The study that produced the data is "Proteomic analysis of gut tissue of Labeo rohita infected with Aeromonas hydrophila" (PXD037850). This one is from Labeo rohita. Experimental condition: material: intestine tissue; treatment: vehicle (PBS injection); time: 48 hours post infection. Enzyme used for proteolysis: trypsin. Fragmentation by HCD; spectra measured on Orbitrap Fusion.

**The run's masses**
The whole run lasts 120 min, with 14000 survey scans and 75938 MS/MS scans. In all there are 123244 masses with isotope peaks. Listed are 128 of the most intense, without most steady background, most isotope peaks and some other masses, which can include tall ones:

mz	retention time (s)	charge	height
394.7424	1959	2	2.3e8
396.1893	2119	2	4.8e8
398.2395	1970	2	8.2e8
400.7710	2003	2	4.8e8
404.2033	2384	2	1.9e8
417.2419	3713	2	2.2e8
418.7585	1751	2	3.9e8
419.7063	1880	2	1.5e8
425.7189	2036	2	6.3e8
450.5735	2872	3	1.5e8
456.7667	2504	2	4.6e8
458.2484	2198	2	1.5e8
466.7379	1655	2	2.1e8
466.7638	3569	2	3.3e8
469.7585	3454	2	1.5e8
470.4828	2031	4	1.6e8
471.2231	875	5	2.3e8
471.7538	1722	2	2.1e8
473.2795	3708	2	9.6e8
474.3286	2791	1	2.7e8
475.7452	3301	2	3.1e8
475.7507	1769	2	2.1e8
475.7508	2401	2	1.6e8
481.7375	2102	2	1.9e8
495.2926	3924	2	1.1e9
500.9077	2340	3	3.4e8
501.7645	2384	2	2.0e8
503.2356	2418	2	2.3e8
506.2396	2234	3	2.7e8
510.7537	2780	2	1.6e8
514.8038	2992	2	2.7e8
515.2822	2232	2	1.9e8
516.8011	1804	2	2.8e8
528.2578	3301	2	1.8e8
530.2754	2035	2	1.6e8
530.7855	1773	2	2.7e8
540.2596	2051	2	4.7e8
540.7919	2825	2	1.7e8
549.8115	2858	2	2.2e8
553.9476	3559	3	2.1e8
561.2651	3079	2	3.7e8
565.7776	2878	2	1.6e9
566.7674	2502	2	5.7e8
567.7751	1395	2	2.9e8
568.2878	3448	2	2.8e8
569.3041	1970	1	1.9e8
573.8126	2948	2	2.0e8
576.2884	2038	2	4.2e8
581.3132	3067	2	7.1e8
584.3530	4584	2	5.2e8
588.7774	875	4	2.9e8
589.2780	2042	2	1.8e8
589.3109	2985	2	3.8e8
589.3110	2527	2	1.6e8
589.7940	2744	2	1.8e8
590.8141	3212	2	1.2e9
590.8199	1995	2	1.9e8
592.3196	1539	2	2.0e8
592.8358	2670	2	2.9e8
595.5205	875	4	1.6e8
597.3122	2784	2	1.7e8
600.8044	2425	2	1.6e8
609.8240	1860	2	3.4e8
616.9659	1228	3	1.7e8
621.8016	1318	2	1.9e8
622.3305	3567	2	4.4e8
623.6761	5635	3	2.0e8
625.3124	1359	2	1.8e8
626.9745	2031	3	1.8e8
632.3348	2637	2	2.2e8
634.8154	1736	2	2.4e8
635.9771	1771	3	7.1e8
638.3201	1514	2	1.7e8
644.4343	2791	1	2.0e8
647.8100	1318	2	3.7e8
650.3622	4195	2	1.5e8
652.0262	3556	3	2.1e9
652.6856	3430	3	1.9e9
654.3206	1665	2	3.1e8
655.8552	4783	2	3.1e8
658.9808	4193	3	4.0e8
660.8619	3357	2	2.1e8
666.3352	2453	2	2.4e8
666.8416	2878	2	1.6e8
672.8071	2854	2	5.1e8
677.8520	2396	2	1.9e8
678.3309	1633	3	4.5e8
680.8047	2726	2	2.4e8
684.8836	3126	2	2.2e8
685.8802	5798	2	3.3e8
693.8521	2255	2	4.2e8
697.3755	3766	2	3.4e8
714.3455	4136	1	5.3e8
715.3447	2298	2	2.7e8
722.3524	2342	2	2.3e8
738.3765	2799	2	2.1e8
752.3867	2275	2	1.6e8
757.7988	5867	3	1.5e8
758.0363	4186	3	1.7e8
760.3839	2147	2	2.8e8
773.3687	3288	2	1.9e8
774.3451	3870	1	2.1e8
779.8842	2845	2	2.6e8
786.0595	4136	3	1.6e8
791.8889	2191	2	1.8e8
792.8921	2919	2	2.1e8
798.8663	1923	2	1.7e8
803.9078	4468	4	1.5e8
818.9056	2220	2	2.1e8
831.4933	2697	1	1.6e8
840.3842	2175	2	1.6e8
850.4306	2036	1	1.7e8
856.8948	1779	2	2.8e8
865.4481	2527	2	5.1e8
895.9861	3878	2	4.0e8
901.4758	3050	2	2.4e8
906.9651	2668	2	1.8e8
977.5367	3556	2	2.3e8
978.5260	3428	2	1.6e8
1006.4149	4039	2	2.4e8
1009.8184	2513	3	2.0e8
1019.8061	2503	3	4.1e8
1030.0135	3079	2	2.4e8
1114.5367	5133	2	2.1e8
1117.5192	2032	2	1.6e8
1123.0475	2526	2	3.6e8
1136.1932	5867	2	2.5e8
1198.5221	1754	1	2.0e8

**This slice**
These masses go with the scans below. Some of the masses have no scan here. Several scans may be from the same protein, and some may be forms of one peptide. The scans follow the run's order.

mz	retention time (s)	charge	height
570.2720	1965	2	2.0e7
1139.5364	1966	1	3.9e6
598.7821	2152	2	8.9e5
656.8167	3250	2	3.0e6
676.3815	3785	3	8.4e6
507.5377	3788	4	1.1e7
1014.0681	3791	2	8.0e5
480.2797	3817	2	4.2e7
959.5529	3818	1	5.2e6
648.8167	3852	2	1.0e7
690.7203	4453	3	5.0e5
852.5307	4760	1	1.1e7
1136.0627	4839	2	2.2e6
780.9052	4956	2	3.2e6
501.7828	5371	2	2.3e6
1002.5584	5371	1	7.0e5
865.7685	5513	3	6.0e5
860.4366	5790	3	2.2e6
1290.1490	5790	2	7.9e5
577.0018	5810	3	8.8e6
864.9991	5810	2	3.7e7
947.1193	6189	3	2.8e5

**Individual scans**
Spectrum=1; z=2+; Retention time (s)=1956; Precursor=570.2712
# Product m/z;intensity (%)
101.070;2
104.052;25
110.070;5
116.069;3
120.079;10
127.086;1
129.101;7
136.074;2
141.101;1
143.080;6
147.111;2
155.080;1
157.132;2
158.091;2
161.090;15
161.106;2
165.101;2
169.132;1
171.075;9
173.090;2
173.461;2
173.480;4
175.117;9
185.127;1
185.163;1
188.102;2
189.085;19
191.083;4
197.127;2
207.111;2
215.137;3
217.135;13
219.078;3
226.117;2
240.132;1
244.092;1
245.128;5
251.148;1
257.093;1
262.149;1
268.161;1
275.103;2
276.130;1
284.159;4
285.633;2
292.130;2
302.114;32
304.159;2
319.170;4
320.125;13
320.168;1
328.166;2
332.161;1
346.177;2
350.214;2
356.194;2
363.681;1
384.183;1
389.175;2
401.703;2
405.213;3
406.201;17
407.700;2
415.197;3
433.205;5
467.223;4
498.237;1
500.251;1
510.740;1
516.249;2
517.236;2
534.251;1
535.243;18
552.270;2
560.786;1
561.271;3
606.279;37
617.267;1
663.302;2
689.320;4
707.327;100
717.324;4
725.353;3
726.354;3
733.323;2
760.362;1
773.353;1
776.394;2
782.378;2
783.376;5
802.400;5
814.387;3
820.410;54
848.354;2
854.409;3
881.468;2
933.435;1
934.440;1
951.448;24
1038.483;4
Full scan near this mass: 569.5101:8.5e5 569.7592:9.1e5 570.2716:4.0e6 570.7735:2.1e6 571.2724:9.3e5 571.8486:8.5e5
Interpreted peaks:
m/z 175.117: y1 +R
m/z 262.149: y2 +S
m/z 319.170: y3 +G
m/z 406.201: y4 +S
m/z 535.243: y5 +E
m/z 606.279: y6 +A
m/z 707.327: y7 +T
m/z 820.410: y8 +L
m/z 951.448: y9 +M
m/z 1038.483: y10 +S
m/z 189.085: b2 +TS
m/z 320.125: b3 +M
m/z 433.205: b4 +L
m/z 534.251: b5 +T
m/z 158.091: y1-NH3
m/z 389.175: y4-NH3
m/z 517.236: y5-H2O
m/z 689.320: y7-H2O
m/z 802.400: y8-H2O
m/z 401.703: y8-H2O++
m/z 933.435: y9-H2O
m/z 467.223: y9-H2O++
m/z 510.740: y10-H2O++
m/z 171.075: b2-H2O
m/z 302.114: b3-H2O
m/z 415.197: b4-H2O
m/z 516.249: b5-H2O
m/z 161.090: a2
m/z 292.130: a3
m/z 405.213: a4
m/z 155.080: internal TA-H2O
m/z 173.090: internal TA
m/z 191.083: internal SM-CO
m/z 197.127: internal LT-H2O
m/z 215.137: internal LT
m/z 217.135: internal ML-CO
m/z 219.078: internal SM
m/z 245.128: internal ML
m/z 328.166: internal MLT-H2O
m/z 332.161: internal SML
m/z 346.177: internal MLT
m/z 104.052: imm. M
m/z 934.440: y9-H2O M+1
Leading candidate: TSMLTAESGSR [99%]
Protein: Collagen alpha-3(VI) chain-like protein (ROHU_018803, A0A498NB91)

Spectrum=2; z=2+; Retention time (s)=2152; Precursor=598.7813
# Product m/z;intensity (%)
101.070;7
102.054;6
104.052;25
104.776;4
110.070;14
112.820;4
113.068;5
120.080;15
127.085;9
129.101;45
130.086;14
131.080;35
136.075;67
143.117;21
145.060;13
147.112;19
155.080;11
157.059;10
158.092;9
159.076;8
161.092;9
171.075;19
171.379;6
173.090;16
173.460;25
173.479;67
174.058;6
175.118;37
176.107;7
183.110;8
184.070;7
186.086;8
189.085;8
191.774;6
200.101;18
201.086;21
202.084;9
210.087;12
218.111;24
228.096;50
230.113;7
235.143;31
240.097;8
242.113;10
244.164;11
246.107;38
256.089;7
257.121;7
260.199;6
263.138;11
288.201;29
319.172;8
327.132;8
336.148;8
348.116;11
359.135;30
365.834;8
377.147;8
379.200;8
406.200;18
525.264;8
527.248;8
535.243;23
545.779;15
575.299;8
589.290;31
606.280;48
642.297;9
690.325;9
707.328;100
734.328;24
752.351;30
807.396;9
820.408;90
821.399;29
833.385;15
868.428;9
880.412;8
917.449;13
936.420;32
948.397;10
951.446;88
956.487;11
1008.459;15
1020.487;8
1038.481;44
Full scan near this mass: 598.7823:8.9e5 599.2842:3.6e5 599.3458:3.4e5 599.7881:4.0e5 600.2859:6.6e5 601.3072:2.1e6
Against scan 1, this peptide measures about 57.02 Da heavier. Shared peaks include that scan's y3, y4, y5, y6, y7, y8, y9 and y10. Shifted by that mass: scan 1's b2 to 246.107, b3 to 377.147.
Interpreted peaks:
m/z 175.118: y1 +R
m/z 319.172: y3 +GS
m/z 406.200: y4 +S
m/z 535.243: y5 +E
m/z 606.280: y6 +A
m/z 707.328: y7 +T
m/z 820.408: y8 +L
m/z 951.446: y9 +M
m/z 1038.481: y10 +S
m/z 159.076: b1 +(cam)-T
m/z 246.107: b2 +S
m/z 377.147: b3 +M
m/z 158.092: y1-NH3
m/z 228.096: b2-H2O
m/z 359.135: b3-H2O
m/z 131.080: a1
m/z 218.111: a2
m/z 145.060: internal SG
m/z 155.080: internal TA-H2O
m/z 173.090: internal TA
m/z 201.086: internal AE
m/z 102.054: imm. E
m/z 104.052: imm. M
Leading candidate: (cam)-TSMLTAESGSR [85%]
Protein: Collagen alpha-3(VI) chain-like protein (ROHU_018803, A0A498NB91)

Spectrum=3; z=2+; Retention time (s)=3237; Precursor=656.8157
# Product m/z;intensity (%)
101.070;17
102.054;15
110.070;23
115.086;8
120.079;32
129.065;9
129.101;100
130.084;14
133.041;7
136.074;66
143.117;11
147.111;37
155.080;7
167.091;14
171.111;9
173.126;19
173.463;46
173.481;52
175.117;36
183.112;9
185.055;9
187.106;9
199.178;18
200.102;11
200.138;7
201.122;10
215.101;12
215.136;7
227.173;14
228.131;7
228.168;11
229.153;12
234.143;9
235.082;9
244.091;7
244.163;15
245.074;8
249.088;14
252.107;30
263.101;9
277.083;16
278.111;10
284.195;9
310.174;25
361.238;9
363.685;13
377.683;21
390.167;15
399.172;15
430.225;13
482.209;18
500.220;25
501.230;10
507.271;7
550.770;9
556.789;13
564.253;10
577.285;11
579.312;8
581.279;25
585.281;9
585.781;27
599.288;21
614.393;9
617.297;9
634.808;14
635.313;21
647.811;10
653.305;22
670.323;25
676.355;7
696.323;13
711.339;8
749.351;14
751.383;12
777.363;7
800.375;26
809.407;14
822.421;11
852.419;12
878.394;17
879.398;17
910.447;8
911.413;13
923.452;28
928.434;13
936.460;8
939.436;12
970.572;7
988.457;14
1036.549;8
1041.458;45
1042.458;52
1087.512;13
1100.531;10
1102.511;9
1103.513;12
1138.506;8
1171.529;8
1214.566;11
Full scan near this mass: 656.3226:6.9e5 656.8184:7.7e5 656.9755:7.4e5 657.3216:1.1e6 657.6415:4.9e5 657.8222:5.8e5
Interpreted peaks:
m/z 147.111: y1 +K
m/z 234.143: y2 +S
m/z 696.323: y6
m/z 809.407: y7 +L
m/z 923.452: y8 +N
m/z 1036.549: y9 +I
m/z 277.083: b2 +M(ox)E
m/z 390.167: b3 +I
m/z 617.297: b5 +NL
m/z 129.101: y1-H2O
m/z 130.084: y1-NH3
m/z 599.288: b5-H2O
m/z 1102.511: b10-CH4SO
m/z 249.088: a2
m/z 647.811: precursor-H2O++
m/z 102.054: imm. E
m/z 120.079: imm. F
Leading candidate: M(ox)EINLNSFNSK [99%]
Protein: Collagen alpha-3(VI) chain-like protein (ROHU_018803, A0A498NB91)

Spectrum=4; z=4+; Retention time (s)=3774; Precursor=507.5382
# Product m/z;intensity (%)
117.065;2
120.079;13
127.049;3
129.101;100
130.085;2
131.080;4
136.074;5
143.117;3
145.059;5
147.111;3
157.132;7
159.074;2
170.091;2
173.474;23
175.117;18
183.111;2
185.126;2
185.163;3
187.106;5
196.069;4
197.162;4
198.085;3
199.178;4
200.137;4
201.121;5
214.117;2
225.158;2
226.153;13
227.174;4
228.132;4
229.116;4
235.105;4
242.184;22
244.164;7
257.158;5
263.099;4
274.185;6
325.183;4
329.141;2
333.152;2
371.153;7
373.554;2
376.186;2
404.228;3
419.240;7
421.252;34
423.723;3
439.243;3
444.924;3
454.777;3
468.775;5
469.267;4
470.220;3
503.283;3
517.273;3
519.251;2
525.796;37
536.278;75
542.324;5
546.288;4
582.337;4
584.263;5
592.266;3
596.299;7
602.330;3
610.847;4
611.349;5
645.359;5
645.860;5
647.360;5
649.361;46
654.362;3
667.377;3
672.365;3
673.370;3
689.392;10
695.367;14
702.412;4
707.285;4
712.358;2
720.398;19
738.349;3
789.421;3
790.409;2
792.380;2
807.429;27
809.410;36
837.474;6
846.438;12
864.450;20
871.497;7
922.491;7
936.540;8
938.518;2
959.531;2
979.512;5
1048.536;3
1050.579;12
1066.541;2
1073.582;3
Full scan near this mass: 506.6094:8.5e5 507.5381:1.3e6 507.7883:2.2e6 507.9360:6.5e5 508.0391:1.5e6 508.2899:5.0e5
Interpreted peaks:
m/z 175.117: y1 +R
m/z 274.185: y2 +V
m/z 421.252: y3 +F
m/z 536.278: y4 +D
m/z 649.361: y5 +L
m/z 325.183: y5++
m/z 720.398: y6 +A
m/z 807.429: y7 +S
m/z 864.450: y8 +G
m/z 546.288: y10++ +NI
m/z 242.184: b2 +IK
m/z 837.474: b8
m/z 419.240: b8++
m/z 936.540: b9 +V
m/z 468.775: b9++
m/z 1050.579: b10 +N
m/z 525.796: b10++
m/z 582.337: b11++ +I
m/z 610.847: b12++ +G
m/z 654.362: b13++ +S
m/z 257.158: y2-NH3
m/z 404.228: y3-NH3
m/z 519.251: y4-NH3
m/z 789.421: y7-H2O
m/z 790.409: y7-NH3
m/z 846.438: y8-H2O
m/z 423.723: y8-H2O++
m/z 225.158: b2-NH3
m/z 602.330: b12-NH3++
m/z 645.359: b13-H2O++
m/z 117.065: internal GS-CO
m/z 127.049: internal GS-H2O
m/z 131.080: internal SA-CO
m/z 145.059: internal GS
m/z 157.132: internal AL-CO
m/z 159.074: internal SA
m/z 185.126: internal AL
m/z 200.137: internal NI-CO
m/z 201.121: internal LD-CO
m/z 214.117: internal VN
m/z 226.153: internal KP
m/z 228.132: internal NI
m/z 229.116: internal LD
m/z 235.105: internal DF-CO
m/z 263.099: internal DF
m/z 329.141: internal DVN
m/z 371.153: internal PSAD
m/z 376.186: internal LDF
m/z 470.220: internal PSADV
m/z 584.263: internal PSADVN
m/z 596.299: internal PKPSAD
m/z 120.079: imm. F
m/z 611.349: b12++ M+1
m/z 645.860: b13-H2O++ M+1
Leading candidate: IKPKPSADVNIGSALDFVR [98%]
Protein: Collagen alpha-3(VI) chain-like protein (ROHU_018803, A0A498NB91)

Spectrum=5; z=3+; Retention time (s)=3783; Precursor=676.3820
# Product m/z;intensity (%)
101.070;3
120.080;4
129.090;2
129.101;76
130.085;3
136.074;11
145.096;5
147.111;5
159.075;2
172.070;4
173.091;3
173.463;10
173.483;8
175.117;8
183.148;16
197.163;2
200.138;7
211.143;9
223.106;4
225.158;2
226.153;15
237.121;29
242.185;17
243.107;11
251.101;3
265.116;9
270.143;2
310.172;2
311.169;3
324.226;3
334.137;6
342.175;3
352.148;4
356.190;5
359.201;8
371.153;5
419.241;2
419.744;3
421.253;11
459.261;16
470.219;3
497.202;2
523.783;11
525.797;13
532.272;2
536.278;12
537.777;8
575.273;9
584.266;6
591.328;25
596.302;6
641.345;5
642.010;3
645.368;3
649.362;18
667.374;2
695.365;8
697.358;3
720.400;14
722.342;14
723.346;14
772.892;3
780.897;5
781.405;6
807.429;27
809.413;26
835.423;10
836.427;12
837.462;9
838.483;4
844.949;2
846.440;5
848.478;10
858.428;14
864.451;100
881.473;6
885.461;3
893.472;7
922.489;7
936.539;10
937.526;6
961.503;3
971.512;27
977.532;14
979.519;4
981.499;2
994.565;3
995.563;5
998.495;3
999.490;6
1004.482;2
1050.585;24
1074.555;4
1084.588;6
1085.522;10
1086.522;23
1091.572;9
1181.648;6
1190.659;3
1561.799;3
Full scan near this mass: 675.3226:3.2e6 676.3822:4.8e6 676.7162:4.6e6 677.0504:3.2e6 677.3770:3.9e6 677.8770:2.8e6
The same neutral mass as scan 4, in a different charge state and at about the same time. The peaks in common include that scan's b10++, y1, y3, y4, y5, y6, y7 and y8.
Interpreted peaks:
m/z 175.117: y1 +R
m/z 421.253: y3 +FV
m/z 536.278: y4 +D
m/z 649.362: y5 +L
m/z 720.400: y6 +A
m/z 807.429: y7 +S
m/z 864.451: y8 +G
m/z 977.532: y9 +I
m/z 1091.572: y10 +N
m/z 780.897: y15++
m/z 844.949: y16++ +K
m/z 893.472: y17++ +P
m/z 242.185: b2 +IK
m/z 419.241: b8++
m/z 936.539: b9 +V
m/z 1050.585: b10 +N
m/z 525.797: b10++
m/z 846.440: y8-H2O
m/z 1074.555: y10-NH3
m/z 537.777: y10-NH3++
m/z 836.427: y16-NH3++
m/z 225.158: b2-NH3
m/z 371.153: internal PSAD
m/z 470.219: internal PSADV
m/z 584.266: internal PSADVN
m/z 596.302: internal PKPSAD
m/z 120.080: imm. F
m/z 781.405: y15++ M+1
Leading candidate: IKPKPSADVNIGSALDFVR [99%]
Protein: Collagen alpha-3(VI) chain-like protein (ROHU_018803, A0A498NB91)
Looks chimeric with: TYSYLFSEPSR [z=2] - b2 265.116, b3 352.148, y3 359.201, y5 575.273, y6 722.342, y7 835.423, y9 1085.522

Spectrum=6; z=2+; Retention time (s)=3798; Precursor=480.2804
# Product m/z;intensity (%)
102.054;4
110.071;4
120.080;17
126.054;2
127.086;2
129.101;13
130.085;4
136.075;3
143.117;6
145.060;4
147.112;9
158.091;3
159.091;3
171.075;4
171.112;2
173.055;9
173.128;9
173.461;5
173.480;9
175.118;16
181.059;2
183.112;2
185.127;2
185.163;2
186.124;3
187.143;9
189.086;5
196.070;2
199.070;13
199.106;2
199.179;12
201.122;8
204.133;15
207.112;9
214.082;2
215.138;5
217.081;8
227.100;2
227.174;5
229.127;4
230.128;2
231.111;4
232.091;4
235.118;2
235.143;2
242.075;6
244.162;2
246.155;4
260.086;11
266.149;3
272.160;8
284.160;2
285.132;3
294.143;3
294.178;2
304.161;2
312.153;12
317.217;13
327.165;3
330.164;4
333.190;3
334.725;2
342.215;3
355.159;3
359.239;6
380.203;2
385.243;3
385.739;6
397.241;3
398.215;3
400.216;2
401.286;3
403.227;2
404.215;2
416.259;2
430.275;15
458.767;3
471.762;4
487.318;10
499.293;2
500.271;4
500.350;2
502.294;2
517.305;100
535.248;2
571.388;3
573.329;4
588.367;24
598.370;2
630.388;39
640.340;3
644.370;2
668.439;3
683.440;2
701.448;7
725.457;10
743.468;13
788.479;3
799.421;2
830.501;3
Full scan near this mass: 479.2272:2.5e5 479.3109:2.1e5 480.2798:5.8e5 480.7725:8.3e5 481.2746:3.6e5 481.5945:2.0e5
Interpreted peaks:
m/z 175.118: y1 +R
m/z 246.155: y2 +A
m/z 359.239: y3 +L
m/z 430.275: y4 +A
m/z 517.305: y5 +S
m/z 630.388: y6 +I
m/z 743.468: y7 +L
m/z 830.501: y8 +S
m/z 217.081: b2 +ES
m/z 330.164: b3 +L
m/z 158.091: y1-NH3
m/z 229.127: y2-NH3
m/z 342.215: y3-NH3
m/z 499.293: y5-H2O
m/z 725.457: y7-H2O
m/z 199.070: b2-H2O
m/z 312.153: b3-H2O
m/z 102.054: a1
m/z 189.086: a2
m/z 471.762: precursor-NH3++
m/z 173.128: internal SL-CO
m/z 183.112: internal SL-H2O
m/z 185.127: internal AL
m/z 199.179: internal LI-CO
m/z 201.122: internal SL
m/z 227.174: internal LI
m/z 272.160: internal ISA
m/z 385.243: internal LISA
Leading candidate: ESLISALAR [99%]
Protein: Collagen alpha-3(VI) chain-like protein (ROHU_018803, A0A498NB91)
Looks chimeric with: DGSLTGILGK [z=2] - y1 147.112, b2 173.055, y2 204.133, b3 260.086, y3 317.217, y5 487.318, y6 588.367, y7 701.448, y8 788.479

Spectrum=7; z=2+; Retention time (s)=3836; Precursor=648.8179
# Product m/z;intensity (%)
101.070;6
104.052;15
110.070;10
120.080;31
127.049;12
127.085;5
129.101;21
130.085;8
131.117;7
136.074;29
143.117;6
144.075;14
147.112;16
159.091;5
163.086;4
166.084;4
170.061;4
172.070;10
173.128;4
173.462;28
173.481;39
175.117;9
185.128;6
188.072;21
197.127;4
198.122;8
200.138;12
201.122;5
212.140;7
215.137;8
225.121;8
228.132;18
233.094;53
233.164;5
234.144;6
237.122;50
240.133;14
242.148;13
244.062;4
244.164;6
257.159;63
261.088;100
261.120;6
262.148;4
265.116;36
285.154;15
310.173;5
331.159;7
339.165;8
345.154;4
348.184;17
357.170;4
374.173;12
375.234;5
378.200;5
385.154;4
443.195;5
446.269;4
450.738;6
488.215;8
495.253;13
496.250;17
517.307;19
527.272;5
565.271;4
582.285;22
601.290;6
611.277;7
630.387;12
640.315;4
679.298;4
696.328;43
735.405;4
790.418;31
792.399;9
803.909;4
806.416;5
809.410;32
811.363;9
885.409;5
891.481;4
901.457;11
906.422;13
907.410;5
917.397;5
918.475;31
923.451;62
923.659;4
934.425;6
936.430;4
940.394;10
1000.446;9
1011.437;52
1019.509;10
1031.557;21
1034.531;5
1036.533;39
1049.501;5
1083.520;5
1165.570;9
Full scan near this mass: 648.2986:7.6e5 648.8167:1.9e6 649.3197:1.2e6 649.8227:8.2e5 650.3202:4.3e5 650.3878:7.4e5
Relative to scan 3, the neutral mass is about 16.00 Da lighter. Shared peaks include scan 3's y1, y2, y6, y7, y8 and y9. Shifted by that mass: that scan's b2 to 261.088, b3 to 374.173, b5 to 601.290.
Interpreted peaks:
m/z 147.112: y1 +K
m/z 234.144: y2 +S
m/z 348.184: y3 +N
m/z 495.253: y4 +F
m/z 582.285: y5 +S
m/z 696.328: y6 +N
m/z 809.410: y7 +L
m/z 923.451: y8 +N
m/z 1036.533: y9 +I
m/z 1165.570: y10 +E
m/z 261.088: b2 +ME
m/z 374.173: b3 +I
m/z 488.215: b4 +N
m/z 601.290: b5 +L
m/z 129.101: y1-H2O
m/z 130.085: y1-NH3
m/z 331.159: y3-NH3
m/z 679.298: y6-NH3
m/z 906.422: y8-NH3
m/z 1019.509: y9-NH3
m/z 233.094: a2
m/z 104.052: imm. M
m/z 120.080: imm. F
Leading candidate: MEINLNSFNSK [99%]
Protein: Collagen alpha-3(VI) chain-like protein (ROHU_018803, A0A498NB91)

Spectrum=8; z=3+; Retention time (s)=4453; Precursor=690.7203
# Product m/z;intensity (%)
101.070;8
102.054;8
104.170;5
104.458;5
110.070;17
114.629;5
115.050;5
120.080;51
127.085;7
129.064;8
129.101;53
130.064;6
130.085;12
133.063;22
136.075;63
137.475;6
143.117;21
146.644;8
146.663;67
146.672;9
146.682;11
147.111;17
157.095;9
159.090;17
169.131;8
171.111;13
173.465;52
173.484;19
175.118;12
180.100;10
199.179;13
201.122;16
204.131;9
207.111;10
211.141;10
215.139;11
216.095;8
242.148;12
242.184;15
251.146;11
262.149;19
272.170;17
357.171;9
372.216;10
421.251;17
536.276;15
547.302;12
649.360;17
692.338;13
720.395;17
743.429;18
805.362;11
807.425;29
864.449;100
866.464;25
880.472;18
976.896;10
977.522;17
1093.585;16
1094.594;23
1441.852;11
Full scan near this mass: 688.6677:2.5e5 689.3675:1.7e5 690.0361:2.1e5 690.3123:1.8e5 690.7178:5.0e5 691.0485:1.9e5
Against scan 5, this peptide measures about 43.01 Da heavier. Shared peaks include scan 5's y1, y3, y4, y5, y6, y7, y8 and y9. Shifted by that mass, divided by the ion's charge: scan 5's b10 to 1093.585, b10++ to 547.302.
Interpreted peaks:
m/z 175.118: y1 +R
m/z 421.251: y3 +FV
m/z 536.276: y4 +D
m/z 649.360: y5 +L
m/z 720.395: y6 +A
m/z 807.425: y7 +S
m/z 864.449: y8 +G
m/z 977.522: y9 +I
m/z 157.095: b1 +(carb)-I
m/z 880.472: b8
m/z 1093.585: b10 +VN
m/z 547.302: b10++
m/z 129.101: a1
m/z 216.095: internal GSA
m/z 120.080: imm. F
Leading candidate: (carb)-IKPKPSADVNIGSALDFVR [75%]; alternatively IKPK(carb)PSADVNIGSALDFVR [10%]
Same sequence; the site is what is uncertain.
Protein: Collagen alpha-3(VI) chain-like protein (ROHU_018803, A0A498NB91)

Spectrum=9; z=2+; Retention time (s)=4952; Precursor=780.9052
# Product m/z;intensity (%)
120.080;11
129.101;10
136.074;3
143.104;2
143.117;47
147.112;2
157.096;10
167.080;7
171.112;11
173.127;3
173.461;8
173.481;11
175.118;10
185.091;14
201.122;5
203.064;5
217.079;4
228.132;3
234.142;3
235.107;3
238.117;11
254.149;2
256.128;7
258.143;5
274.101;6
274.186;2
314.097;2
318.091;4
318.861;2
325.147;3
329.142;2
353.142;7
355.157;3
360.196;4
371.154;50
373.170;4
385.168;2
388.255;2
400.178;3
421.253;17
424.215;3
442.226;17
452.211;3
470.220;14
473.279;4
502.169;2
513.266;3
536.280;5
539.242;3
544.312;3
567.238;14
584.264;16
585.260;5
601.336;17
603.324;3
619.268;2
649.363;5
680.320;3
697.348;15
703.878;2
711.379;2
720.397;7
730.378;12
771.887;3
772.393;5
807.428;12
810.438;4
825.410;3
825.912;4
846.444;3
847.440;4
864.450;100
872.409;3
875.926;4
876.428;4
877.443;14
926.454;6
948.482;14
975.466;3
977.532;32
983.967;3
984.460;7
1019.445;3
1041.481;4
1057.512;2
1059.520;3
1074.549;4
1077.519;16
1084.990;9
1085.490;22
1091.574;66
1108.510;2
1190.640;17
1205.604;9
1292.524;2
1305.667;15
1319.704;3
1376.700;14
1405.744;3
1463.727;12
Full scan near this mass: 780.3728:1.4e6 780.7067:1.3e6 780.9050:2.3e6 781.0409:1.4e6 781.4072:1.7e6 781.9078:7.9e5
Relative to scan 4, the neutral mass is about 466.33 Da lighter. Shared peaks include scan 4's y1, y2, y3, y4, y5, y6, y7 and y8. Moved by the same mass: that scan's b8 to 371.154 (b4 here), b9 to 470.220 (b5 here), b10 to 584.264 (b6 here).
Interpreted peaks:
m/z 175.118: y1 +R
m/z 274.186: y2 +V
m/z 421.253: y3 +F
m/z 536.280: y4 +D
m/z 649.363: y5 +L
m/z 720.397: y6 +A
m/z 807.428: y7 +S
m/z 864.450: y8 +G
m/z 977.532: y9 +I
m/z 1091.574: y10 +N
m/z 1190.640: y11 +V
m/z 1305.667: y12 +D
m/z 1376.700: y13 +A
m/z 1463.727: y14 +S
m/z 185.091: b2 +PS
m/z 256.128: b3 +A
m/z 371.154: b4 +D
m/z 470.220: b5 +V
m/z 584.264: b6 +N
m/z 697.348: b7 +I
m/z 846.444: y8-H2O
m/z 424.215: y8-NH3++
m/z 1074.549: y10-NH3
m/z 167.080: b2-H2O
m/z 238.117: b3-H2O
m/z 353.142: b4-H2O
m/z 452.211: b5-H2O
m/z 567.238: b6-NH3
m/z 680.320: b7-NH3
m/z 157.096: a2
m/z 228.132: a3
m/z 442.226: a5
m/z 771.887: precursor-H2O++
m/z 772.393: precursor-NH3++
m/z 143.117: internal IG-CO
m/z 171.112: internal IG
m/z 258.143: internal IGS
m/z 274.101: internal SAD
m/z 329.142: internal DVN
m/z 373.170: internal SADV
m/z 400.178: internal ADVN
m/z 120.080: imm. F
Leading candidate: PSADVNIGSALDFVR [99%]
Protein: Collagen alpha-3(VI) chain-like protein (ROHU_018803, A0A498NB91)

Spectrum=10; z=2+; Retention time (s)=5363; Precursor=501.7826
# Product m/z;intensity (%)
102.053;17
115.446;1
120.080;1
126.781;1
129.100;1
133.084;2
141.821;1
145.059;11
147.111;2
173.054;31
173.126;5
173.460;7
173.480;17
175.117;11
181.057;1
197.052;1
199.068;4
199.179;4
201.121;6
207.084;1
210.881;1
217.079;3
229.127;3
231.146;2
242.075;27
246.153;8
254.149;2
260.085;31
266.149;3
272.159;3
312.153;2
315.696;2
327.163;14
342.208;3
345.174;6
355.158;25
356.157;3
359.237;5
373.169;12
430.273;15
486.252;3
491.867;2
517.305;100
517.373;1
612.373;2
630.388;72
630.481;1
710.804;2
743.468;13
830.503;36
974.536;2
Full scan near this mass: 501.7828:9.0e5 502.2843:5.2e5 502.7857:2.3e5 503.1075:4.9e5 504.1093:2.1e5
Against scan 6, this peptide measures about 43.00 Da heavier. Shared peaks include scan 6's y1, y2, y3, y4, y5, y6, y7 and y8. Shifted by that mass: that scan's b2 to 260.085, b3 to 373.169.
Interpreted peaks:
m/z 175.117: y1 +R
m/z 246.153: y2 +A
m/z 359.237: y3 +L
m/z 430.273: y4 +A
m/z 517.305: y5 +S
m/z 630.388: y6 +I
m/z 315.696: y6++
m/z 743.468: y7 +L
m/z 830.503: y8 +S
m/z 173.054: b1 +(carb)-E
m/z 260.085: b2 +S
m/z 373.169: b3 +L
m/z 486.252: b4 +I
m/z 229.127: y2-NH3
m/z 342.208: y3-NH3
m/z 612.373: y6-H2O
m/z 242.075: b2-H2O
m/z 355.158: b3-H2O
m/z 145.059: a1
m/z 345.174: a3
m/z 173.126: internal SL-CO
m/z 201.121: internal SL
m/z 254.149: internal ISA-H2O
m/z 272.159: internal ISA
m/z 102.053: imm. E
Leading candidate: (carb)-ESLISALAR [90%]
Protein: Collagen alpha-3(VI) chain-like protein (ROHU_018803, A0A498NB91)

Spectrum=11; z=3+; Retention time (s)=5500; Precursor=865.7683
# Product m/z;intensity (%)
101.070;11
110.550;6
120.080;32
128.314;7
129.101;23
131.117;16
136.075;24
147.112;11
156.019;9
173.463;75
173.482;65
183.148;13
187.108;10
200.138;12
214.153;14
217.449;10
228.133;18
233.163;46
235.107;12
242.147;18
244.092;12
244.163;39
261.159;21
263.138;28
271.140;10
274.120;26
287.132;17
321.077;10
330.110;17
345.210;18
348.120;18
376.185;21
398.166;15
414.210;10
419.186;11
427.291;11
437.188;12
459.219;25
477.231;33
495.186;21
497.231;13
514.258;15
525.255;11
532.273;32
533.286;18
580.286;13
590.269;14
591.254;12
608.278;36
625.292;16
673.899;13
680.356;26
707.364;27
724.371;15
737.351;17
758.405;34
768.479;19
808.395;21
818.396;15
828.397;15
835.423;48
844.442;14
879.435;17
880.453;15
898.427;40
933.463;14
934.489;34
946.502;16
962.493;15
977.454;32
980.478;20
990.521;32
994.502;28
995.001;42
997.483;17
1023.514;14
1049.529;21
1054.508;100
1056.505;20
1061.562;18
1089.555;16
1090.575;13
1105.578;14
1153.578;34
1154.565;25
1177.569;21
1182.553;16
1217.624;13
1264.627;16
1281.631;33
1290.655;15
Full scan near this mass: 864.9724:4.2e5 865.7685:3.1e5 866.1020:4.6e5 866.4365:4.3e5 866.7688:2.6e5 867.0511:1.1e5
Interpreted peaks:
m/z 147.112: y1 +K
m/z 244.163: y2 +P
m/z 345.210: y3 +T
m/z 533.286: y5 +ST
m/z 680.356: y6 +F
m/z 898.427: y8 +AM(ox)
m/z 997.483: y9 +V
m/z 1054.508: y10 +G
m/z 1153.578: y11 +V
m/z 1281.631: y12 +Q
m/z 994.502: y19++
m/z 261.159: b2 +FI
m/z 376.185: b3 +D
m/z 477.231: b4 +T
m/z 608.278: b5 +M
m/z 818.396: b7 +PI
m/z 129.101: y1-H2O
m/z 980.478: y9-NH3
m/z 990.521: y10-CH4SO
m/z 1264.627: y12-NH3
m/z 459.219: b4-H2O
m/z 590.269: b5-H2O
m/z 233.163: a2
m/z 228.133: internal GVA
m/z 330.110: internal DTM-H2O
m/z 348.120: internal DTM
m/z 398.166: internal GPDQ
m/z 101.070: imm. Q
m/z 120.080: imm. F
m/z 995.001: y19++ M+1
Leading candidate: FIDTMPIGPDQVQVGVAM(ox)FSTTPK [99%]
Protein: Collagen alpha-3(VI) chain-like protein (ROHU_018803, A0A498NB91)

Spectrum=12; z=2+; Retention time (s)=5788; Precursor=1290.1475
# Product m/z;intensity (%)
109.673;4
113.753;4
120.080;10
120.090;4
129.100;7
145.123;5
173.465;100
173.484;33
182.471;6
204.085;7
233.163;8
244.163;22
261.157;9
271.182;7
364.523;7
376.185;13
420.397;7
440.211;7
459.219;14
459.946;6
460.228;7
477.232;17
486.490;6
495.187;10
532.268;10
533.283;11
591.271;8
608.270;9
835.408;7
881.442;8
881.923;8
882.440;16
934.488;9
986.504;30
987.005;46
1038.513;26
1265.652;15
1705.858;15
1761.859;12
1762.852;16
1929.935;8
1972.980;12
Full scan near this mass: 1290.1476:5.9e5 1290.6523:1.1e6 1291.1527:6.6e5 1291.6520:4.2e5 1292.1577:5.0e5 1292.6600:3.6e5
Against scan 11, this peptide measures about 16.00 Da lighter. Recurring here: that scan's b2, b3, b4, b5, y2 and y5. Shifted by that mass, divided by the ion's charge: that scan's y8 to 882.440, y10 to 1038.513, y12 to 1265.652, y19++ to 986.504.
Interpreted peaks:
m/z 244.163: y2 +PK
m/z 533.283: y5 +STT
m/z 882.440: y8 +AMF
m/z 1038.513: y10 +GV
m/z 1265.652: y12 +QV
m/z 1761.859: y17
m/z 881.442: y17++
m/z 986.504: y19++ +PI
m/z 261.157: b2 +FI
m/z 376.185: b3 +D
m/z 477.232: b4 +T
m/z 608.270: b5 +M
m/z 129.100: y1-H2O
m/z 459.219: b4-H2O
m/z 233.163: a2
m/z 440.211: internal PDQV
m/z 120.080: imm. F
m/z 987.005: y19++ M+1
m/z 1762.852: y17 M+1
Leading candidate: FIDTMPIGPDQVQVGVAMFSTTPK [90%]
Protein: Collagen alpha-3(VI) chain-like protein (ROHU_018803, A0A498NB91)

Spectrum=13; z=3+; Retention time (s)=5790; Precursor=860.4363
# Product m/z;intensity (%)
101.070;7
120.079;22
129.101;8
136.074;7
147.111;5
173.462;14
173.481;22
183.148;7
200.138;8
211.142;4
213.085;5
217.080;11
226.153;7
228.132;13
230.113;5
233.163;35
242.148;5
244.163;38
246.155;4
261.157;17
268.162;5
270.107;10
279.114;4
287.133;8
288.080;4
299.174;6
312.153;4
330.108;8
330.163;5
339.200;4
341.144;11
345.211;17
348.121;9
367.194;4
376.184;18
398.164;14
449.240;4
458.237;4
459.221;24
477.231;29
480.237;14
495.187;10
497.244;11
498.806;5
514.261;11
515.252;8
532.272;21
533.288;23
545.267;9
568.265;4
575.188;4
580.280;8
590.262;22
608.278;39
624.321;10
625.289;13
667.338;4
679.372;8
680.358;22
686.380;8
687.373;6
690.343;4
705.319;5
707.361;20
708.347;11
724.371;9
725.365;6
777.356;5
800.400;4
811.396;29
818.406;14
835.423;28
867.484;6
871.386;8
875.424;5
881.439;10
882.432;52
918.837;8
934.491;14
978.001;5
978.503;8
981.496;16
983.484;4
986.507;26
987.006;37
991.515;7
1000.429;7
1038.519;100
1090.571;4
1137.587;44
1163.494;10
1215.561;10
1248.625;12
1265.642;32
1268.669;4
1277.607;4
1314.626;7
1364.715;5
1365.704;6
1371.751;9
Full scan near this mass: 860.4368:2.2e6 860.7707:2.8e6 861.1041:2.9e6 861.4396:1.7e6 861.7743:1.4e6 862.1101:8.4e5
Same neutral mass as scan 12, in a different charge state and at about the same time. The peaks in common include scan 12's b4, y2, y5, y8, y10, y12, y17++ and y19++.
Interpreted peaks:
m/z 147.111: y1 +K
m/z 244.163: y2 +P
m/z 345.211: y3 +T
m/z 533.288: y5 +ST
m/z 680.358: y6 +F
m/z 811.396: y7 +M
m/z 882.432: y8 +A
m/z 981.496: y9 +V
m/z 1038.519: y10 +G
m/z 1137.587: y11 +V
m/z 1265.642: y12 +Q
m/z 1364.715: y13 +V
m/z 881.439: y17++
m/z 986.507: y19++ +PI
m/z 261.157: b2 +FI
m/z 376.184: b3 +D
m/z 477.231: b4 +T
m/z 705.319: b6 +MP
m/z 818.406: b7 +I
m/z 875.424: b8 +G
m/z 1215.561: b11 +PDQ
m/z 1314.626: b12 +V
m/z 129.101: y1-H2O
m/z 226.153: y2-H2O
m/z 1248.625: y12-NH3
m/z 624.321: y12-H2O++
m/z 978.001: y19-NH3++
m/z 459.221: b4-H2O
m/z 590.262: b5-H2O
m/z 800.400: b7-H2O
m/z 233.163: a2
m/z 183.148: internal PI-CO
m/z 200.138: internal QV-CO
m/z 211.142: internal PI
m/z 213.085: internal PD
m/z 217.080: internal DT
m/z 228.132: internal QV
m/z 268.162: internal PIG
m/z 270.107: internal GPD
m/z 279.114: internal MF
m/z 312.153: internal IDT-H2O
m/z 330.108: internal DTM-H2O
m/z 330.163: internal IDT
m/z 341.144: internal PDQ
m/z 348.121: internal DTM
m/z 398.164: internal GPDQ
m/z 568.265: internal PDQVQ
m/z 667.338: internal PDQVQV
m/z 101.070: imm. Q
m/z 120.079: imm. F
m/z 978.503: y19-NH3++ M+1
m/z 987.006: y19++ M+1
Leading candidate: FIDTMPIGPDQVQVGVAMFSTTPK [99%]
Protein: Collagen alpha-3(VI) chain-like protein (ROHU_018803, A0A498NB91)

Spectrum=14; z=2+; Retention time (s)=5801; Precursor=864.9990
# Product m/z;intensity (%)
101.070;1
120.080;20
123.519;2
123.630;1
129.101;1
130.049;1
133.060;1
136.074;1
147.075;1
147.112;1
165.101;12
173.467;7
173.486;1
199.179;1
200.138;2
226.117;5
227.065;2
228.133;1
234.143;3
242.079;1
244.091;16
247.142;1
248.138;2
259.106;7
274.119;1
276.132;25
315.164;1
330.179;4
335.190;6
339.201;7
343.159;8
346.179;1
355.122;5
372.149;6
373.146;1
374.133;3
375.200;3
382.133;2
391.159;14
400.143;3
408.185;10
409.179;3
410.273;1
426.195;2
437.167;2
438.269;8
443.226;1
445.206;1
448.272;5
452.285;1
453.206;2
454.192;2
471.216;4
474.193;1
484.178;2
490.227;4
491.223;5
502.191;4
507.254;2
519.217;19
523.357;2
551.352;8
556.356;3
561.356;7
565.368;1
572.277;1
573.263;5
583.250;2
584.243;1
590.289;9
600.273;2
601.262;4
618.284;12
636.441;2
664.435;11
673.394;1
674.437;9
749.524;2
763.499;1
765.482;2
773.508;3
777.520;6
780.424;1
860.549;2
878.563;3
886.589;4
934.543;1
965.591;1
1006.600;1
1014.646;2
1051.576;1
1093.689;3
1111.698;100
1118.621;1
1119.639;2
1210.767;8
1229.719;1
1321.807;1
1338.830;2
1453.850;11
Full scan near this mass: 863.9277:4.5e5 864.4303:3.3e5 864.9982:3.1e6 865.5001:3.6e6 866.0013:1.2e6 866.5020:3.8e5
Interpreted peaks:
m/z 147.112: y1 +K
m/z 234.143: y2 +S
m/z 335.190: y3 +T
m/z 448.272: y4 +L
m/z 561.356: y5 +L
m/z 674.437: y6 +L
m/z 773.508: y7 +V
m/z 886.589: y8 +L
m/z 1014.646: y9 +Q
m/z 1111.698: y10 +P
m/z 556.356: y10++
m/z 1210.767: y11 +V
m/z 1338.830: y12 +Q
m/z 1453.850: y13 +D
m/z 276.132: b2 +FQ
m/z 391.159: b3 +D
m/z 519.217: b4 +Q
m/z 618.284: b5 +V
m/z 129.101: y1-H2O
m/z 1093.689: y10-H2O
m/z 1321.807: y12-NH3
m/z 259.106: b2-NH3
m/z 373.146: b3-H2O
m/z 374.133: b3-NH3
m/z 502.191: b4-NH3
m/z 600.273: b5-H2O
m/z 601.262: b5-NH3
m/z 248.138: a2
m/z 491.223: a4
m/z 590.289: a5
m/z 200.138: internal QV-CO
m/z 226.117: internal PQ
m/z 228.133: internal QV
m/z 244.091: internal QD
m/z 339.201: internal PQL
m/z 343.159: internal DQV
m/z 372.149: internal QDQ
m/z 438.269: internal VPQL
m/z 471.216: internal QDQV
m/z 551.352: internal PQLVL
m/z 664.435: internal PQLVLL
m/z 101.070: imm. Q
m/z 120.080: imm. F
Leading candidate: FQDQVPQLVLLLTSK [99%]
Protein: Collagen alpha-3(VI) chain-like protein (ROHU_018803, A0A498NB91)

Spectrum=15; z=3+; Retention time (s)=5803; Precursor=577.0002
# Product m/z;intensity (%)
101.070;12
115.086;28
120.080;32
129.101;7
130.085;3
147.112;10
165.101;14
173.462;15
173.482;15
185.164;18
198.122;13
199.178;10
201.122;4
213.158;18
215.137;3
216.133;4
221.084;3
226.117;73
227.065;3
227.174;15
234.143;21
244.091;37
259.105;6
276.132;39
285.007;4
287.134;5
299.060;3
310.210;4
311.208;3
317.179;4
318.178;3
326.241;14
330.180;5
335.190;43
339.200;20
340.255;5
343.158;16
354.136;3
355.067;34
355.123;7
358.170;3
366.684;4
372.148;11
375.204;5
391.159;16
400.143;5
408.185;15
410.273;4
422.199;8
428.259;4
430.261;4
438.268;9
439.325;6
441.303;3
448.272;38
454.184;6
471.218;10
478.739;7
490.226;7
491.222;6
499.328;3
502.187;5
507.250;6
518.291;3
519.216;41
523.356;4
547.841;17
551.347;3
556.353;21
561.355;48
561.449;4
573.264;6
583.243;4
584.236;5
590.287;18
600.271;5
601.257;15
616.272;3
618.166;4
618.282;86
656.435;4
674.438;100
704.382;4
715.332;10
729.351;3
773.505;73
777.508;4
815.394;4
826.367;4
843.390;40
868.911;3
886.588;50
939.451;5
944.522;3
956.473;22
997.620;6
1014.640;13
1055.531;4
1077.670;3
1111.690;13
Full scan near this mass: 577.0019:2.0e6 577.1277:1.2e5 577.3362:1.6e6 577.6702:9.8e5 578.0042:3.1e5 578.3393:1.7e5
Same neutral mass as scan 14, at another charge and at about the same time. Recurring here: that scan's y4, y5, y6, y7, y8, y9, y10 and y10++.
Interpreted peaks:
m/z 147.112: y1 +K
m/z 234.143: y2 +S
m/z 335.190: y3 +T
m/z 448.272: y4 +L
m/z 561.355: y5 +L
m/z 674.438: y6 +L
m/z 773.505: y7 +V
m/z 886.588: y8 +L
m/z 1014.640: y9 +Q
m/z 1111.690: y10 +P
m/z 556.353: y10++
m/z 276.132: b2 +FQ
m/z 391.159: b3 +D
m/z 519.216: b4 +Q
m/z 618.282: b5 +V
m/z 715.332: b6 +P
m/z 843.390: b7 +Q
m/z 956.473: b8 +L
m/z 1055.531: b9 +V
m/z 129.101: y1-H2O
m/z 130.085: y1-NH3
m/z 216.133: y2-H2O
m/z 317.179: y3-H2O
m/z 430.261: y4-H2O
m/z 656.435: y6-H2O
m/z 997.620: y9-NH3
m/z 547.841: y10-NH3++
m/z 259.105: b2-NH3
m/z 502.187: b4-NH3
m/z 600.271: b5-H2O
m/z 601.257: b5-NH3
m/z 826.367: b7-NH3
m/z 939.451: b8-NH3
m/z 491.222: a4
m/z 590.287: a5
m/z 815.394: a7
m/z 185.164: internal LV-CO
m/z 198.122: internal PQ-CO
m/z 199.178: internal LL-CO
m/z 213.158: internal LV
m/z 215.137: internal LT
m/z 226.117: internal PQ
m/z 227.174: internal LL
m/z 244.091: internal QD
m/z 326.241: internal LVL
m/z 339.200: internal PQL
m/z 340.255: internal LLL
m/z 343.158: internal DQV
m/z 372.148: internal QDQ
m/z 438.268: internal VPQL
m/z 439.325: internal LVLL
m/z 441.303: internal LLLT
m/z 471.218: internal QDQV
m/z 551.347: internal PQLVL
m/z 101.070: imm. Q
m/z 120.080: imm. F
Leading candidate: FQDQVPQLVLLLTSK [99%]
Protein: Collagen alpha-3(VI) chain-like protein (ROHU_018803, A0A498NB91)

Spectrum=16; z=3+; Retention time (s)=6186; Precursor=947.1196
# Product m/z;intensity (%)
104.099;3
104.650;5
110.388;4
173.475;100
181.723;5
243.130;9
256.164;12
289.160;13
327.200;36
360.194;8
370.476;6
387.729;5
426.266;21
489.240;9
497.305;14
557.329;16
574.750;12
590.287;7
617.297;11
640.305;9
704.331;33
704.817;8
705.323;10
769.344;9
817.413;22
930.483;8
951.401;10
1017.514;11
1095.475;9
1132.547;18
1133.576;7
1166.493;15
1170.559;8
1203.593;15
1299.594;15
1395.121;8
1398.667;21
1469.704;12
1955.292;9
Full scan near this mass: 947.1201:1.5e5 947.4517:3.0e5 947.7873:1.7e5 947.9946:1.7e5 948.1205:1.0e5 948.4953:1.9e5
Interpreted peaks:
m/z 289.160: y3 +GGR
m/z 360.194: y4 +A
m/z 489.240: y5 +E
m/z 617.297: y6 +Q
m/z 704.331: y7 +S
m/z 817.413: y8 +L
m/z 930.483: y9 +L
m/z 1017.514: y10 +S
m/z 1132.547: y11 +D
m/z 1203.593: y12 +A
m/z 951.401: b9
m/z 1095.475: b11 +GS
m/z 1166.493: b12 +A
Leading candidate: YPGGYDANLGSALEEVADSLLSQEAGGR [90%]
Protein: Collagen alpha-3(VI) chain-like protein (ROHU_018803, A0A498NB91)

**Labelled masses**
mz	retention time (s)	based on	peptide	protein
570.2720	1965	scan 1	TSMLTAESGSR	Collagen alpha-3(VI) chain-like protein (A0A498NB91)
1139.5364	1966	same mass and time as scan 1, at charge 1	TSMLTAESGSR	Collagen alpha-3(VI) chain-like protein (A0A498NB91)
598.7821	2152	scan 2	(cam)-TSMLTAESGSR	Collagen alpha-3(VI) chain-like protein (A0A498NB91)
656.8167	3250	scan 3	M(ox)EINLNSFNSK	Collagen alpha-3(VI) chain-like protein (A0A498NB91)
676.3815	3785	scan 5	IKPKPSADVNIGSALDFVR	Collagen alpha-3(VI) chain-like protein (A0A498NB91)
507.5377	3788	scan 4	IKPKPSADVNIGSALDFVR	Collagen alpha-3(VI) chain-like protein (A0A498NB91)
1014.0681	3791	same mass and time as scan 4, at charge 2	IKPKPSADVNIGSALDFVR	Collagen alpha-3(VI) chain-like protein (A0A498NB91)
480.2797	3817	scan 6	ESLISALAR	Collagen alpha-3(VI) chain-like protein (A0A498NB91)
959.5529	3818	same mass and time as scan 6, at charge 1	ESLISALAR	Collagen alpha-3(VI) chain-like protein (A0A498NB91)
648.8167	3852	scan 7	MEINLNSFNSK	Collagen alpha-3(VI) chain-like protein (A0A498NB91)
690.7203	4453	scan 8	(carb)-IKPKPSADVNIGSALDFVR (site uncertain)	Collagen alpha-3(VI) chain-like protein (A0A498NB91)
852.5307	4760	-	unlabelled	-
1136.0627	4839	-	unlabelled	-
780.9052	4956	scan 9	PSADVNIGSALDFVR	Collagen alpha-3(VI) chain-like protein (A0A498NB91)
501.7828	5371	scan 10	(carb)-ESLISALAR	Collagen alpha-3(VI) chain-like protein (A0A498NB91)
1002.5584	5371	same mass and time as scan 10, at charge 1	(carb)-ESLISALAR	Collagen alpha-3(VI) chain-like protein (A0A498NB91)
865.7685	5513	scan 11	FIDTMPIGPDQVQVGVAM(ox)FSTTPK	Collagen alpha-3(VI) chain-like protein (A0A498NB91)
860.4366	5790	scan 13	FIDTMPIGPDQVQVGVAMFSTTPK	Collagen alpha-3(VI) chain-like protein (A0A498NB91)
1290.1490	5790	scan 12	FIDTMPIGPDQVQVGVAMFSTTPK	Collagen alpha-3(VI) chain-like protein (A0A498NB91)
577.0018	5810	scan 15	FQDQVPQLVLLLTSK	Collagen alpha-3(VI) chain-like protein (A0A498NB91)
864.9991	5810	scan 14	FQDQVPQLVLLLTSK	Collagen alpha-3(VI) chain-like protein (A0A498NB91)
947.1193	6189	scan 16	YPGGYDANLGSALEEVADSLLSQEAGGR	Collagen alpha-3(VI) chain-like protein (A0A498NB91)

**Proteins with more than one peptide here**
- Scans 1, 2, 3, 4, 5, 6, 7, 8, 9, 10, 11, 12, 13, 14, 15 and 16: 8 peptides of Collagen alpha-3(VI) chain-like protein (ROHU_018803, A0A498NB91). These scans cover residues 105-132 and 258-346 of its 4941 residues.